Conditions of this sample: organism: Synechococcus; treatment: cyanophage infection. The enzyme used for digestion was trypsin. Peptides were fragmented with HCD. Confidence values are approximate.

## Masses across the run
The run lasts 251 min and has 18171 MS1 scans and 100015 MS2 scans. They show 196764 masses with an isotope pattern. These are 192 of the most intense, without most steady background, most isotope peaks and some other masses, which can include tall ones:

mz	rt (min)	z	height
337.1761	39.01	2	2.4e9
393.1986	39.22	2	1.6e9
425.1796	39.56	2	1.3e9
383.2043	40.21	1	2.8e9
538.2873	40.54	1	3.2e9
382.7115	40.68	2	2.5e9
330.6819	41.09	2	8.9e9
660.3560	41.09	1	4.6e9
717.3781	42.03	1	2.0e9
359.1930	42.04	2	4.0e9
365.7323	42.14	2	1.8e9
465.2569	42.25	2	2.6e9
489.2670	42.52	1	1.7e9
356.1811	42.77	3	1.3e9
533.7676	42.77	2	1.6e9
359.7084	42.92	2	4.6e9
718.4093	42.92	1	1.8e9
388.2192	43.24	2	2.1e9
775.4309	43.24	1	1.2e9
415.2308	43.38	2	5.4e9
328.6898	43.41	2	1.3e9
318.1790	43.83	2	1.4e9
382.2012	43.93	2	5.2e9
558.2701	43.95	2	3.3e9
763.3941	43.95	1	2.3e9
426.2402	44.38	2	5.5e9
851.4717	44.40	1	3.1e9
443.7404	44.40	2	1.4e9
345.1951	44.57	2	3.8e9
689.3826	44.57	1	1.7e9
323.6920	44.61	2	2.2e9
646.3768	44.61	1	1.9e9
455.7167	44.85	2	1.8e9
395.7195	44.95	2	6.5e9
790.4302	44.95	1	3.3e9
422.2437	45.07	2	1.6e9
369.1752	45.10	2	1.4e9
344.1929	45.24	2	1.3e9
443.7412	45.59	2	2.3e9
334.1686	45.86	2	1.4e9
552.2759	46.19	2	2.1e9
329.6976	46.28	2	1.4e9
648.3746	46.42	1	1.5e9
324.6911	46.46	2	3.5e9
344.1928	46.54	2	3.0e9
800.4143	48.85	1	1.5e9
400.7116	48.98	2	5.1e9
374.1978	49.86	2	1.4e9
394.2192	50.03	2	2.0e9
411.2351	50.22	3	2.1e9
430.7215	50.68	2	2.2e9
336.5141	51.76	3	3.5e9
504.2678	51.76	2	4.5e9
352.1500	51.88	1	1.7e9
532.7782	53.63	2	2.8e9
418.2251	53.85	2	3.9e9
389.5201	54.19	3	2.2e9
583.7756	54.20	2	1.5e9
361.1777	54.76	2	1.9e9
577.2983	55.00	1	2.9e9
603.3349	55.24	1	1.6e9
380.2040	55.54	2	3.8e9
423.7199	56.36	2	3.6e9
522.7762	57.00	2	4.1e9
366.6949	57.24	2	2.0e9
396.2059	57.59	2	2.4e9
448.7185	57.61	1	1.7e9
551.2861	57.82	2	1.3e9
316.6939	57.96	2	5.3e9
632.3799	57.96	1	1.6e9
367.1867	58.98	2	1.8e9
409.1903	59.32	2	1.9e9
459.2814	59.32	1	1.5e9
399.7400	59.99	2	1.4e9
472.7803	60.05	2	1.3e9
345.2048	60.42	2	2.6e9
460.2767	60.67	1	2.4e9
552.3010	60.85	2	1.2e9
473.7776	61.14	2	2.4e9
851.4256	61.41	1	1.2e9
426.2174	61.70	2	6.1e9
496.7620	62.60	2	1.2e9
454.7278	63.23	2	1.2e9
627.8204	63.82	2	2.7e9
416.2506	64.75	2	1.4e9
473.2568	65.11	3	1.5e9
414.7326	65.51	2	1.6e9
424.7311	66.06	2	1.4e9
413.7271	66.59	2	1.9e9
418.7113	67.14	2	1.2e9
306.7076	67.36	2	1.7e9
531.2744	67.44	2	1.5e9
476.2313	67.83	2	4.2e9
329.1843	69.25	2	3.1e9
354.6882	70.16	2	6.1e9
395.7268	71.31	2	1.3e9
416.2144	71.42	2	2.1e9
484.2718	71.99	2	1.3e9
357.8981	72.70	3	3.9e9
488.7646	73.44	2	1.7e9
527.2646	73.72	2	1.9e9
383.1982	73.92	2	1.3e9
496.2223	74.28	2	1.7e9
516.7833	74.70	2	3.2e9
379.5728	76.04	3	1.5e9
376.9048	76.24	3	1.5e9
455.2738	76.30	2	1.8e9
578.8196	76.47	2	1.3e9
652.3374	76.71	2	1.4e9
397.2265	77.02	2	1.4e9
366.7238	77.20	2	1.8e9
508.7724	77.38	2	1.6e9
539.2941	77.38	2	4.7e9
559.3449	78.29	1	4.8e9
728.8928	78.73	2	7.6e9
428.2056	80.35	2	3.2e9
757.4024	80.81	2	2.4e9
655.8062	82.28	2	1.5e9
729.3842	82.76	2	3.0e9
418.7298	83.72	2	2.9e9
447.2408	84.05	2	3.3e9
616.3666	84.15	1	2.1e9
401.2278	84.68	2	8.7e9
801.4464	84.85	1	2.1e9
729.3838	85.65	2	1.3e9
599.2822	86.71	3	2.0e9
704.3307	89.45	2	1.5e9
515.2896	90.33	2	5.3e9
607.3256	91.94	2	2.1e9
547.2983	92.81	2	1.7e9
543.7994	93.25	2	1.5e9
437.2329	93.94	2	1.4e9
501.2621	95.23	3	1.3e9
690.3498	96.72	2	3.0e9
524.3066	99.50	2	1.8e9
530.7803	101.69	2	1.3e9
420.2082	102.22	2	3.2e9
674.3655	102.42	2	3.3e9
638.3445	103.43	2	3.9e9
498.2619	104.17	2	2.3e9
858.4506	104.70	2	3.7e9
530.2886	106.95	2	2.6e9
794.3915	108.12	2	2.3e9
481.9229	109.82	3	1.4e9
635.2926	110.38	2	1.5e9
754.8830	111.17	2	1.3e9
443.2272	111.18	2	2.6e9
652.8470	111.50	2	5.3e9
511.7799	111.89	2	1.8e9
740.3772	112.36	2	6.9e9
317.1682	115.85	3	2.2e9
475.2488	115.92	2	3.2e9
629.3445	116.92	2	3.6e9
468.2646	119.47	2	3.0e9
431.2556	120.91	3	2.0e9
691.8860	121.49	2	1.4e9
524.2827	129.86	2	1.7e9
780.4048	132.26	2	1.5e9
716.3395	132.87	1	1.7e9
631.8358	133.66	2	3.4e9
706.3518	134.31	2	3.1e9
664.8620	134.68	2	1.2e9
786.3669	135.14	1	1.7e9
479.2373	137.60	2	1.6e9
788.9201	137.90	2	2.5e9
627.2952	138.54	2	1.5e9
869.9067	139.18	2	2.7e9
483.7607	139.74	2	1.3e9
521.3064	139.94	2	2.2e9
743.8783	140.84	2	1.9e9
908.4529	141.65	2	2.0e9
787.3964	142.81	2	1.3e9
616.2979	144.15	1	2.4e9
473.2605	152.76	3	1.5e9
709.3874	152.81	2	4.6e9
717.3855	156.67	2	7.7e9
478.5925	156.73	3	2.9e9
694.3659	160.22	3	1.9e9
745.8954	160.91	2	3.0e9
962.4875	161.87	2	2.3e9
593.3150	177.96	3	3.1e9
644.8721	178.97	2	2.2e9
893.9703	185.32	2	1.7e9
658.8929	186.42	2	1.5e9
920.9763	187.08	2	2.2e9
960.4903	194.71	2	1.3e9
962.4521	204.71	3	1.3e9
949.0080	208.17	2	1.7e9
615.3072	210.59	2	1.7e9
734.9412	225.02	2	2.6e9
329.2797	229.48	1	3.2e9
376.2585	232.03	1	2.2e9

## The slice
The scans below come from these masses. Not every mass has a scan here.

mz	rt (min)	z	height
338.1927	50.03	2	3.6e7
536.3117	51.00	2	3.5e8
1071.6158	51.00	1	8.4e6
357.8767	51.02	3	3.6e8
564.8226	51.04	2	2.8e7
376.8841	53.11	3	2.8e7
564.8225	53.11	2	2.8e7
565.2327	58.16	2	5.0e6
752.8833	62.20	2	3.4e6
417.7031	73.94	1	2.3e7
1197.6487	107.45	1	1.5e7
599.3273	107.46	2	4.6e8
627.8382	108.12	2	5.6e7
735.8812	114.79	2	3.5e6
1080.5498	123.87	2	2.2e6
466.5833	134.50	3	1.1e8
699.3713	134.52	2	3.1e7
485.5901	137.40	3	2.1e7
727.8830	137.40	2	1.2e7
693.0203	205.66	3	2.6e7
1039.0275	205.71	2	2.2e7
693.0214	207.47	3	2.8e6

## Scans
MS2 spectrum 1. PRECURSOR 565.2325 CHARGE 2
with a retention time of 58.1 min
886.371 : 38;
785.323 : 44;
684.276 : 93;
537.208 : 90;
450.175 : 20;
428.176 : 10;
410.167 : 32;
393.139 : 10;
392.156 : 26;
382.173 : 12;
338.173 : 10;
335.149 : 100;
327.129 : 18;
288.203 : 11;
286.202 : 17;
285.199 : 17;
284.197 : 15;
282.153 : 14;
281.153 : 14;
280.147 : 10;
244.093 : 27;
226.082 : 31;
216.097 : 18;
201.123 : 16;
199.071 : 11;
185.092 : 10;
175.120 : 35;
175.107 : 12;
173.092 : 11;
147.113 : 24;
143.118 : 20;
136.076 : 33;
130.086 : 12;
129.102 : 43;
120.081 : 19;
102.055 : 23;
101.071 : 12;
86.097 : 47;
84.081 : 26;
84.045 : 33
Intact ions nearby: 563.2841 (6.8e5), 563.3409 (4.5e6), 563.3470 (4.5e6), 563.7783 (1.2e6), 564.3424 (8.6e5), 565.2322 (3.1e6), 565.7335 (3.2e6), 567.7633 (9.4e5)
Putative peptide: ENTTFSDC(cam)R
Assignment confidence: 99%
Labelled peaks: imm(E-H2O) 84.045, a1 102.055, imm(F) 120.081, y1 175.120, a2 216.097, b2-H2O 226.082, b2 244.093, b3-H2O 327.129, y2 335.149, b4-H2O 428.176, y3 450.175, y4 537.208, y5 684.276, y6 785.323, y7 886.371

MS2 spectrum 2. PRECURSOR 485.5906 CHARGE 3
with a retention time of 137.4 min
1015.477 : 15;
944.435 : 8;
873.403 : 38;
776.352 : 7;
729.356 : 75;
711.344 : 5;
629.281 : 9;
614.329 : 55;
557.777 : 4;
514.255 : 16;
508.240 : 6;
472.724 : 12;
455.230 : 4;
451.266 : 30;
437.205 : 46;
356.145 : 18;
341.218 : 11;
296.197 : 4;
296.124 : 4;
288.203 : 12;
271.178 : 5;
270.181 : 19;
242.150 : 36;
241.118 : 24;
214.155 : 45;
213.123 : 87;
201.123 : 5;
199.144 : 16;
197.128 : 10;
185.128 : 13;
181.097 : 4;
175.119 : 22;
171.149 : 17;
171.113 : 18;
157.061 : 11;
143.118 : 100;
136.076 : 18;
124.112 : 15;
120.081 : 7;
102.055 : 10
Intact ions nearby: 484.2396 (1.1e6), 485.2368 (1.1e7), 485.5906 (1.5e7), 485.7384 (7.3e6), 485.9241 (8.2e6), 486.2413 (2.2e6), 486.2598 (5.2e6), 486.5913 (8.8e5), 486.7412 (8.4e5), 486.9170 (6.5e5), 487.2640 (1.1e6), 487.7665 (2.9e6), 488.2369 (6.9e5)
Putative peptide: (cam)-LAVVAAPFDHMAR
Assignment confidence: 80%
Labelled peaks: imm(F) 120.081, a1 143.118, b1 171.113, internal VV-CO 171.149, y1 175.119, internal VV 199.144, a2 214.155, b2 242.150, internal AVV 270.181, b3 341.218, y7++ 437.205, y8++ 472.724, y9++ 508.240, y4 514.255, y10++ 557.777, y5 629.281, y6 776.352, y7 873.403, y8 944.435, y9 1015.477

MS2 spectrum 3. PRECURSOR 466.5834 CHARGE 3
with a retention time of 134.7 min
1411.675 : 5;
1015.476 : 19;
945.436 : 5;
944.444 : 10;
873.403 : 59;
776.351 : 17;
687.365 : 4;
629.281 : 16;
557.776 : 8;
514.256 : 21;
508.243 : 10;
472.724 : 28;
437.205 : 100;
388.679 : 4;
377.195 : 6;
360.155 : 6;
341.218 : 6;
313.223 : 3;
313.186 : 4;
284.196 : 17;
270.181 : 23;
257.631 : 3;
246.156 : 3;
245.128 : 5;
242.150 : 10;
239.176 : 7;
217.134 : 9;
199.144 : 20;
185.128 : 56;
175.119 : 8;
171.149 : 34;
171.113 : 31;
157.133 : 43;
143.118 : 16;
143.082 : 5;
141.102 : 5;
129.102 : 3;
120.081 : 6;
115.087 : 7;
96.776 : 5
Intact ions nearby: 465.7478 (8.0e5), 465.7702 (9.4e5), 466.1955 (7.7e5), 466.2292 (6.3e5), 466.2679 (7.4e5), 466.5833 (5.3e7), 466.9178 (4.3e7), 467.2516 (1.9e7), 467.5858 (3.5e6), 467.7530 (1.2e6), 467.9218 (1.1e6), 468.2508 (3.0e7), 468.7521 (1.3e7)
Putative peptide: LAVVAAPFDHMAR
Assignment confidence: 99%
Labelled peaks: internal AA-CO 115.087, imm(F) 120.081, internal AA 143.082, internal AV-CO 143.118, a2 157.133, internal AV 171.113, internal VV-CO 171.149, y1 175.119, b2 185.128, internal VV 199.144, internal PF-CO 217.134, internal VAA 242.150, internal PF 245.128, y2 246.156, y4++ 257.631, internal AVV 270.181, b3 284.196, internal AVVA 341.218, internal PFD 360.155, y3 377.195, y6++ 388.679, y7++ 437.205, y8++ 472.724, y9++ 508.243, y4 514.256, y10++ 557.776, y5 629.281, y6 776.351, y7 873.403, y8 944.444, y9 1015.476

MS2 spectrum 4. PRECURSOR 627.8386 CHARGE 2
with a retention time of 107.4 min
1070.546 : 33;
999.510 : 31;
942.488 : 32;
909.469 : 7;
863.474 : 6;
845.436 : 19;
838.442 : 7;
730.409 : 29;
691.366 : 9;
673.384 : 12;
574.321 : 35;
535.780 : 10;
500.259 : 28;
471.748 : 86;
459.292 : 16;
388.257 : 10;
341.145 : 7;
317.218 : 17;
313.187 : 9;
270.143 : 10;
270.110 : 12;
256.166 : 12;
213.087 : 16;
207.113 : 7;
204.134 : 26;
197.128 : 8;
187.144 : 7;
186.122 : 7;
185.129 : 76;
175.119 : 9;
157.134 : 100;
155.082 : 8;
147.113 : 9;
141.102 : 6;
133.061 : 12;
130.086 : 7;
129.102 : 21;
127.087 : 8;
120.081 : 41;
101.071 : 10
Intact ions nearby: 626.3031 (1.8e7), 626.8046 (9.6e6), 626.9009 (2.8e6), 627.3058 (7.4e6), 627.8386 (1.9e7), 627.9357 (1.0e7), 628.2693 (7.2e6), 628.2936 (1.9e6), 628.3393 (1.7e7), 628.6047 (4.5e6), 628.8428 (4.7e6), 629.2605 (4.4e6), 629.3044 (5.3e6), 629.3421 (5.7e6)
Putative peptide: unassigned

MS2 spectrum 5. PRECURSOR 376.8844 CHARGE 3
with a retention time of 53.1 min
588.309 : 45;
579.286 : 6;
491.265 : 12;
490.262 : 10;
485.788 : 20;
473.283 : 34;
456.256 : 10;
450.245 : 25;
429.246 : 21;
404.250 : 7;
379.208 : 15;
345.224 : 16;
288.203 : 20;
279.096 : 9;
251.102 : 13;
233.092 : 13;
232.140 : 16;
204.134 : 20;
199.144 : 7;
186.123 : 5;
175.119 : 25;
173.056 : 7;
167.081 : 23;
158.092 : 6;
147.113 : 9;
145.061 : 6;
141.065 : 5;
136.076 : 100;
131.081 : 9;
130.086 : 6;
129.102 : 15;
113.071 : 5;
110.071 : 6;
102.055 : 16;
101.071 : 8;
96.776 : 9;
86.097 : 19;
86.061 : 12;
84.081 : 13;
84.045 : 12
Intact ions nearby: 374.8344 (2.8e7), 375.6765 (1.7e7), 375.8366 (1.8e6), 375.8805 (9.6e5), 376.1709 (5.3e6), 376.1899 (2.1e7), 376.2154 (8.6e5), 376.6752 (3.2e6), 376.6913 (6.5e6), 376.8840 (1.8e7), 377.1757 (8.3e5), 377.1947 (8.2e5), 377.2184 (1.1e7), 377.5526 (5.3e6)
Putative peptide: (cam)-TIRPAETVGK
Assignment confidence: 85%
Labelled peaks: imm(E-H2O) 84.045, imm(K-NH3) 84.081, imm(L/I) 86.097, imm(E) 102.055, y1-H2O 129.102, y1-NH3 130.086, a1 131.081, y1 147.113, y2-H2O 186.123, y2 204.134, y4 404.250, y8++ 429.246, y9++ 485.788

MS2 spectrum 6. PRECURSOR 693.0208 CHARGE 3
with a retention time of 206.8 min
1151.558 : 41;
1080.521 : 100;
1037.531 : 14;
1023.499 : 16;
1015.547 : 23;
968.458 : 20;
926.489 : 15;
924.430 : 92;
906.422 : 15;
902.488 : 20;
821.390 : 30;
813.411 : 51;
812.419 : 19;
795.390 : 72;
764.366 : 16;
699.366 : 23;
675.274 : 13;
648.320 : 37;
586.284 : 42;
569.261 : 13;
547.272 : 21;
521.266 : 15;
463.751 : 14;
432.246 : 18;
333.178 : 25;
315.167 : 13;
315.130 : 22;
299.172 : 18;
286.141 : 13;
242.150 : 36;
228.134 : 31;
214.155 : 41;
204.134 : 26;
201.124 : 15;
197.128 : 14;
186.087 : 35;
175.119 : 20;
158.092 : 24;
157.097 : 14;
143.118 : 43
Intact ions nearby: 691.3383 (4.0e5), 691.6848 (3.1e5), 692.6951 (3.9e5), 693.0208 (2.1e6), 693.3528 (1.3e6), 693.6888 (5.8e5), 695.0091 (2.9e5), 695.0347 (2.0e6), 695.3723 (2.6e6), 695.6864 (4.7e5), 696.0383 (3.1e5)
Putative peptide: NAETGIINLAGVEFTDVEGK
Assignment confidence: 99%
Labelled peaks: internal GV 157.097, a2 158.092, b2 186.087, y2 204.134, internal IN 228.134, internal LAG 242.150, internal GVE 286.141, internal NLA 299.172, b3 315.130, y3-H2O 315.167, y3 333.178, y4 432.246, y5 547.272, b6-NH3 569.261, b6 586.284, y6 648.320, b7 699.366, y7 795.390, b8 813.411, y8-H2O 906.422, y8 924.430, b9 926.489, y9 1023.499, b11-NH3 1037.531, y10 1080.521, y11 1151.558

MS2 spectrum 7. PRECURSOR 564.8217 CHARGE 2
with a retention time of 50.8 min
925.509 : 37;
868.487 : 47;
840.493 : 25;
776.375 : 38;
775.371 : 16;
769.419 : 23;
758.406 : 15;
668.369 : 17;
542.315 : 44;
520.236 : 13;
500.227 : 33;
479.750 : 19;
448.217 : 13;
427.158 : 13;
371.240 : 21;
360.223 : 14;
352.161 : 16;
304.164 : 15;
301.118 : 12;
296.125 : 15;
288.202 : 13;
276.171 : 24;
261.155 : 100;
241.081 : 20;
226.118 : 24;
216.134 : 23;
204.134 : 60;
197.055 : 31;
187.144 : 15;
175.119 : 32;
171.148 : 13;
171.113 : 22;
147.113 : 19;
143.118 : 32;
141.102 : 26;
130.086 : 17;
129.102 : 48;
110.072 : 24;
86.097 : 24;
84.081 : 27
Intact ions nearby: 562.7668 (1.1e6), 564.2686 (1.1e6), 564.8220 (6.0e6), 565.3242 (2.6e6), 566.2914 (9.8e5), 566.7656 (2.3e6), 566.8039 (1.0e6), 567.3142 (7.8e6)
Putative peptide: no confident match

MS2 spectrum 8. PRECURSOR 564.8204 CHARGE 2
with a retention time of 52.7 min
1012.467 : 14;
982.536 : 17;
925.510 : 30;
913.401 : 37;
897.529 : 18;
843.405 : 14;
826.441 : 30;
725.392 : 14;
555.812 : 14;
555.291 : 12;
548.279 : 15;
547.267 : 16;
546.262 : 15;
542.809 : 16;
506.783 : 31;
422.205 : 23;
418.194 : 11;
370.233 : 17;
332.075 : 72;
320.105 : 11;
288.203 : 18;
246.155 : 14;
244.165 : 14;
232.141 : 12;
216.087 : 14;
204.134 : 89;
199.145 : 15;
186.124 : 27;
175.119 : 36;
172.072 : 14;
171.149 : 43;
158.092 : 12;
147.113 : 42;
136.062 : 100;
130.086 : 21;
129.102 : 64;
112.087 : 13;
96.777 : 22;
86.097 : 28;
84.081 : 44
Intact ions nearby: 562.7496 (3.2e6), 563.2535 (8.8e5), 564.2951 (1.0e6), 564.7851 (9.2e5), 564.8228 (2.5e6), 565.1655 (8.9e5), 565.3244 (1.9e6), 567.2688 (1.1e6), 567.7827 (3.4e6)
Putative peptide: no peptide assigned

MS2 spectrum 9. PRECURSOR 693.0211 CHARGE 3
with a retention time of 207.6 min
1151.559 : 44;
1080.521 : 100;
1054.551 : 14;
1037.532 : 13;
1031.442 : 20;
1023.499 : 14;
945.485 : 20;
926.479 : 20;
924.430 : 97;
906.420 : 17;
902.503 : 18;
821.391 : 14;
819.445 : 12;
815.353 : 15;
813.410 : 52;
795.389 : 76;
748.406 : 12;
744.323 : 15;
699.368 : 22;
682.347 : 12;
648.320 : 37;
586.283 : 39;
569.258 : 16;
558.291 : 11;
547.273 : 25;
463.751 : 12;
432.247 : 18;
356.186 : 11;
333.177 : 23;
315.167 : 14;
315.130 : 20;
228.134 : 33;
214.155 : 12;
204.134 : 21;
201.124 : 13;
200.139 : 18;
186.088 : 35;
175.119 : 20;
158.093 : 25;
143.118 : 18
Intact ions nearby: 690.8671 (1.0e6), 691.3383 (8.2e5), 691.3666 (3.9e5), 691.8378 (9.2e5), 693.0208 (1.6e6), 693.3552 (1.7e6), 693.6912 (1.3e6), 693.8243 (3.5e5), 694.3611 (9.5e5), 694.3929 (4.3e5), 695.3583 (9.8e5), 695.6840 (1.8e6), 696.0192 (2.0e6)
The same precursor as scan 6. Shared peaks include that scan's y4, y5, y6, y7, y8, y9, y10 and y11.
Putative peptide: NAETGIINLAGVEFTDVEGK
Assignment confidence: 99%
Labelled peaks: a2 158.093, b2 186.088, internal IN-CO 200.139, y2 204.134, internal IN 228.134, b3 315.130, y3-H2O 315.167, y3 333.177, y4 432.247, y5 547.273, a6 558.291, b6-NH3 569.258, b6 586.283, y6 648.320, b7-NH3 682.347, b7 699.368, y7 795.389, b8 813.410, y8-H2O 906.420, y8 924.430, y9 1023.499, b11-NH3 1037.532, b11 1054.551, y10 1080.521, y11 1151.559

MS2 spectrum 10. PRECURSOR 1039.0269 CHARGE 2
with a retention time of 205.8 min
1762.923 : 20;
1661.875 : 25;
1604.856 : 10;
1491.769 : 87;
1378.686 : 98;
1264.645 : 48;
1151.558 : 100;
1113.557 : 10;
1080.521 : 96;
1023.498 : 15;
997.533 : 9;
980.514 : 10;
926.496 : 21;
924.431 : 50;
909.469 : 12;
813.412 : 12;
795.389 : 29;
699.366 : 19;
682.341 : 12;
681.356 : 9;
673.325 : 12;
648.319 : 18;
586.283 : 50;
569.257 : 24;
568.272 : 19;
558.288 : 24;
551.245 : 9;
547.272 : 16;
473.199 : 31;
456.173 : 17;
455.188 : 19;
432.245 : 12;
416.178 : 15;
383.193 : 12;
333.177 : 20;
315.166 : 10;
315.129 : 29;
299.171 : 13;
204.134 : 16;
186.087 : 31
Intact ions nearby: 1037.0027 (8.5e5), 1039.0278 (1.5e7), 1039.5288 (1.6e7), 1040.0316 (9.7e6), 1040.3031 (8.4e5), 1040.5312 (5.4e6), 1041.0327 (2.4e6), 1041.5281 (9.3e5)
Same neutral mass as scan 6, at another charge. Recurring here: scan 6's y4, y5, y6, y7, y8, y9, y10 and y11.
Putative peptide: NAETGIINLAGVEFTDVEGK
Assignment confidence: 99%
Labelled peaks: b2 186.087, y2 204.134, internal NLA 299.171, b3 315.129, y3-H2O 315.166, y3 333.177, b4 416.178, y4 432.245, b5-H2O 455.188, b5-NH3 456.173, b5 473.199, y5 547.272, a6 558.288, b6-H2O 568.272, b6-NH3 569.257, b6 586.283, y6 648.319, b7-H2O 681.356, b7-NH3 682.341, b7 699.366, y7 795.389, b8 813.412, b9-NH3 909.469, y8 924.431, b9 926.496, b10-NH3 980.514, b10 997.533, y9 1023.498, y10 1080.521, y11 1151.558, y12 1264.645, y13 1378.686, y14 1491.769, y15 1604.856, y16 1661.875, y17 1762.923

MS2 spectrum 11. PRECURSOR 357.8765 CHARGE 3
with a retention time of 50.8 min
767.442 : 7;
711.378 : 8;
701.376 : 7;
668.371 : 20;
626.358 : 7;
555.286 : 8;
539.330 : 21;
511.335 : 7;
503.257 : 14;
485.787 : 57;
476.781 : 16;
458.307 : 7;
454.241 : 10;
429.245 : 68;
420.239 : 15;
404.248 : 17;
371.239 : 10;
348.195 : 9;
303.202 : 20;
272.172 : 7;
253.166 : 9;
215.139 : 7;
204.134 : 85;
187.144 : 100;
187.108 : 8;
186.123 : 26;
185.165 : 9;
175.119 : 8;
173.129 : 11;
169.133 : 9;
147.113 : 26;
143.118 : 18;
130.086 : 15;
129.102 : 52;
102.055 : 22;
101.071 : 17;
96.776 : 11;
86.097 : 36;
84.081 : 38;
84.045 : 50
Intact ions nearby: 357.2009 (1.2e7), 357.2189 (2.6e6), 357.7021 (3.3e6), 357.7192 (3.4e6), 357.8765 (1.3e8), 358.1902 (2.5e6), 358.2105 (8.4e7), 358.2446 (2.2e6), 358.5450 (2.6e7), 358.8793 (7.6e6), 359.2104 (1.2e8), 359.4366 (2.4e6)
Relative to scan 5, the neutral mass is about 57.02 Da lighter. Shared peaks include that scan's y1, y2, y4, y8++ and y9++.
Putative peptide: TIRPAETVGK
Assignment confidence: 99%
Labelled peaks: imm(E-H2O) 84.045, imm(K-NH3) 84.081, imm(L/I) 86.097, imm(E) 102.055, y1-H2O 129.102, y1-NH3 130.086, y1 147.113, b3++ 186.123, y2-NH3 187.108, a2 187.144, y2 204.134, b2 215.139, y3 303.202, b3 371.239, y4 404.248, y8-H2O++ 420.239, y8++ 429.245, internal RPAE 454.241, y9-H2O++ 476.781, y9++ 485.787, a5 511.335, b5 539.330, b6 668.371, y7 701.376

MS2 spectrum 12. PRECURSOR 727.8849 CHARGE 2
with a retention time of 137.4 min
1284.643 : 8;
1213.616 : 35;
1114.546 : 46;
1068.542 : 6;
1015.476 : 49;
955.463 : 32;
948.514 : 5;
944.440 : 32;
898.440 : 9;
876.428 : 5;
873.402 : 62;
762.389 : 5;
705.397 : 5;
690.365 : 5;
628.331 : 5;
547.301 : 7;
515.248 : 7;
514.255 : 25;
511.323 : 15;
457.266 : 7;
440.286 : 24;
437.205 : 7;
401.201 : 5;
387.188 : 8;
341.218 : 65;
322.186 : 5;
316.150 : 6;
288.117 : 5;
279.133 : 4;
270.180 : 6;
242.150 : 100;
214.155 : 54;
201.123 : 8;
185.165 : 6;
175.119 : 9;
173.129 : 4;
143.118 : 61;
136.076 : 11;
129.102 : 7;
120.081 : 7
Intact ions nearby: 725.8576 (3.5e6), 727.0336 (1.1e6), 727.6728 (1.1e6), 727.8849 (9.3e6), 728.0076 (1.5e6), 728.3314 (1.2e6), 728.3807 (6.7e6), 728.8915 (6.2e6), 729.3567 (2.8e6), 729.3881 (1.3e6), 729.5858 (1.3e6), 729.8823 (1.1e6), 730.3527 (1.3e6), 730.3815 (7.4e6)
Compared with scan 3, this peptide measures about 57.03 Da heavier. The peaks in common include that scan's y1, y4, y7, y7++, y8 and y9. Moved by the same mass: that scan's b2 to 242.150, b3 to 341.218.
Putative peptide: (cam)-LAVVAAPFDHMAR
Assignment confidence: 85%
Labelled peaks: imm(F) 120.081, a1 143.118, y1 175.119, a2 214.155, b2 242.150, internal AVV 270.180, b3 341.218, y7++ 437.205, b4 440.286, b5 511.323, y4 514.255, y7 873.402, y8 944.440, y9 1015.476, y10 1114.546, y11 1213.616, y12 1284.643

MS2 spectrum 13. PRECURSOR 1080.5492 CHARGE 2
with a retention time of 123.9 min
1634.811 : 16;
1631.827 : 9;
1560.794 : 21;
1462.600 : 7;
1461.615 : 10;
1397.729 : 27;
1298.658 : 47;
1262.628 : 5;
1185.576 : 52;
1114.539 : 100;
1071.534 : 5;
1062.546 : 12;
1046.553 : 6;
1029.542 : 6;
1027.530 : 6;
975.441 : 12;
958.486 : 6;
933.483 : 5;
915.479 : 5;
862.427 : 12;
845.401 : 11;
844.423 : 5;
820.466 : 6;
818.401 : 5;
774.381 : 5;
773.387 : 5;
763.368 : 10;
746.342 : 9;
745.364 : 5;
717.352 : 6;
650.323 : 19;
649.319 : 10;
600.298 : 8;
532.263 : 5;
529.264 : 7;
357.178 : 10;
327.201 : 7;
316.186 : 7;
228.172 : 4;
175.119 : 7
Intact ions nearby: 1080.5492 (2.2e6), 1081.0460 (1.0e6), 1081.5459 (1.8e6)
Putative peptide: AIENTAYVLAPAQTGQHYGR
Assignment confidence: 99%
Labelled peaks: y1 175.119, internal IEN 357.178, b5 529.264, y4 532.263, b6 600.298, b7-NH3 746.342, b7 763.368, b8-H2O 844.423, b8-NH3 845.401, b8 862.427, b9-NH3 958.486, b10 1046.553, p-H2O++ 1071.534, y10 1114.539, y11 1185.576, y12 1298.658, y13 1397.729, y14 1560.794, y15 1631.827

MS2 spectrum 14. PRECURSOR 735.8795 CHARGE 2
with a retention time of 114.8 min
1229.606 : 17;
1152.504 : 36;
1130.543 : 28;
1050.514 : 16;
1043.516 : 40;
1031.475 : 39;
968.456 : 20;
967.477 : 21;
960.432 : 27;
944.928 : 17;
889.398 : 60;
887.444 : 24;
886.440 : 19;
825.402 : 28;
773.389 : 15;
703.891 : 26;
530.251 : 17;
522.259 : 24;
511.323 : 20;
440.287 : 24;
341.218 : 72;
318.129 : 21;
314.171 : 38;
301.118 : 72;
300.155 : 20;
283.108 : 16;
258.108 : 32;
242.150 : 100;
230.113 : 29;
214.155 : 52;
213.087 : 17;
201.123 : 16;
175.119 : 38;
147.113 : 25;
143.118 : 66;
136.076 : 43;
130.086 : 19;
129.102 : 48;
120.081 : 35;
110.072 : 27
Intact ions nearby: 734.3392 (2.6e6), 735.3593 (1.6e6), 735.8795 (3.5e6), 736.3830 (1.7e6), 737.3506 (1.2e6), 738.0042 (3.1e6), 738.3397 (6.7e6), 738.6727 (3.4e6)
Compared with scan 12, the neutral mass is about 15.99 Da heavier. Recurring here: that scan's b2, b3, b4, b5 and y1. Moved by the same mass: that scan's y4 to 530.251, y7 to 889.398, y8 to 960.432, y9 to 1031.475, y10 to 1130.543.
Putative peptide: (cam)-LAVVAAPFDHM(ox)AR
Assignment confidence: 65%
Labelled peaks: imm(H) 110.072, imm(F) 120.081, a1 143.118, y1 175.119, a2 214.155, b2 242.150, b3 341.218, b4 440.287, b5 511.323, y4 530.251, y7-CH4SO 825.402, y7 889.398, y8 960.432, y9-CH4SO 967.477, y9 1031.475, y10 1130.543, y11 1229.606

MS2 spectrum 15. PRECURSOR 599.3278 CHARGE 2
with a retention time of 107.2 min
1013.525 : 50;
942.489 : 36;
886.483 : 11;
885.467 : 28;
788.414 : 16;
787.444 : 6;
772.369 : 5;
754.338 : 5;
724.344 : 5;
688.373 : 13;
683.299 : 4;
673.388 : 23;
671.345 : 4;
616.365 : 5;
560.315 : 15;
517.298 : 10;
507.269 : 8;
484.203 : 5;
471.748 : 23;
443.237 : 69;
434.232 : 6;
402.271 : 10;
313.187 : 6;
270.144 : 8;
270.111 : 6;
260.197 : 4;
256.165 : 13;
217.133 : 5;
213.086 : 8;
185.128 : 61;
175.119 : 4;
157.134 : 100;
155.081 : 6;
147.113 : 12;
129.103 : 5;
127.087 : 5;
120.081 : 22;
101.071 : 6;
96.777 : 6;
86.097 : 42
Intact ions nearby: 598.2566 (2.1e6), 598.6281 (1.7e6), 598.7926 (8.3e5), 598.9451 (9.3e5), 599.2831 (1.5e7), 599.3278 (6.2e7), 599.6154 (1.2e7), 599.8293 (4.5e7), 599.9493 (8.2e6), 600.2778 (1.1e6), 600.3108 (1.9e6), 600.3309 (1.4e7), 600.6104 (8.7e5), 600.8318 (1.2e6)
Putative peptide: AIAGPDGVDAAIK
Assignment confidence: 99%
Labelled peaks: imm(L/I) 86.097, internal GP-CO 127.087, y1-H2O 129.103, y1 147.113, internal GP 155.081, a2 157.134, b2 185.128, internal PD 213.086, b3 256.165, y2 260.197, b4 313.187, y4 402.271, y9-H2O++ 434.232, y9++ 443.237, y10++ 471.748, internal PDGVD 484.203, y11++ 507.269, y5 517.298, y6 616.365, y7 673.388, y8 788.414, y9 885.467, y10 942.489, y11 1013.525

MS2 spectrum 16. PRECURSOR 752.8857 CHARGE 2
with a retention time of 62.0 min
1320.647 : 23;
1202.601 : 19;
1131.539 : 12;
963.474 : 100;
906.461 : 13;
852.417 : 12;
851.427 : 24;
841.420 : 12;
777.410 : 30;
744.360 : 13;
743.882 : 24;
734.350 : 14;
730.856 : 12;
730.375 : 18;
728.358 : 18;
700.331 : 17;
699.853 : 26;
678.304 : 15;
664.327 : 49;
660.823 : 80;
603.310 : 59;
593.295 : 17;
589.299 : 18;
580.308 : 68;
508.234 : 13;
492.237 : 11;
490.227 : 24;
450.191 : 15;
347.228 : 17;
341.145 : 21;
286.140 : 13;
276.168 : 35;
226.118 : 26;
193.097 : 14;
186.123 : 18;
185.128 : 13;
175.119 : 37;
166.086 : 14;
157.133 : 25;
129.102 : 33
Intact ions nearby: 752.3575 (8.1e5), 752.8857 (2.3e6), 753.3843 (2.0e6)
Putative peptide: AIDGK(cam)GEIATSETR
Assignment confidence: 70%
Labelled peaks: a2 157.133, y1 175.119, b2 185.128, y2 276.168, internal IDG 286.140, y4 492.237, y5 593.295, y11++ 603.310, y12++ 660.823, y6 664.327, b7 728.358, p-H2O++ 743.882, y7 777.410, y8 906.461, y9 963.474, y12 1320.647

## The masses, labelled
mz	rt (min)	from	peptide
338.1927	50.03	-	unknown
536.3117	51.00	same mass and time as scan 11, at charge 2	TIRPAETVGK
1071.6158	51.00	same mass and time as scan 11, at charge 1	TIRPAETVGK
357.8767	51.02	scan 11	TIRPAETVGK
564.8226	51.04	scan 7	unknown
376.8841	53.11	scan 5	(cam)-TIRPAETVGK
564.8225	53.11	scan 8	unknown
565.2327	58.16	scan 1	ENTTFSDC(cam)R
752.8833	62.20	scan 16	AIDGK(cam)GEIATSETR (uncertain)
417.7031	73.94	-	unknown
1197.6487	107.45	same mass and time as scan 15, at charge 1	AIAGPDGVDAAIK
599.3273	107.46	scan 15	AIAGPDGVDAAIK
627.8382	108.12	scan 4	unknown
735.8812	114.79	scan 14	(cam)-LAVVAAPFDHM(ox)AR (uncertain)
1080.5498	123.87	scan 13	AIENTAYVLAPAQTGQHYGR
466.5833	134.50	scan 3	LAVVAAPFDHMAR
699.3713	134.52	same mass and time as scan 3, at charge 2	LAVVAAPFDHMAR
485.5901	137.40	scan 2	(cam)-LAVVAAPFDHMAR (uncertain)
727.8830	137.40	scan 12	(cam)-LAVVAAPFDHMAR
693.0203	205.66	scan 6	NAETGIINLAGVEFTDVEGK
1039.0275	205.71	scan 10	NAETGIINLAGVEFTDVEGK
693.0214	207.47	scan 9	NAETGIINLAGVEFTDVEGK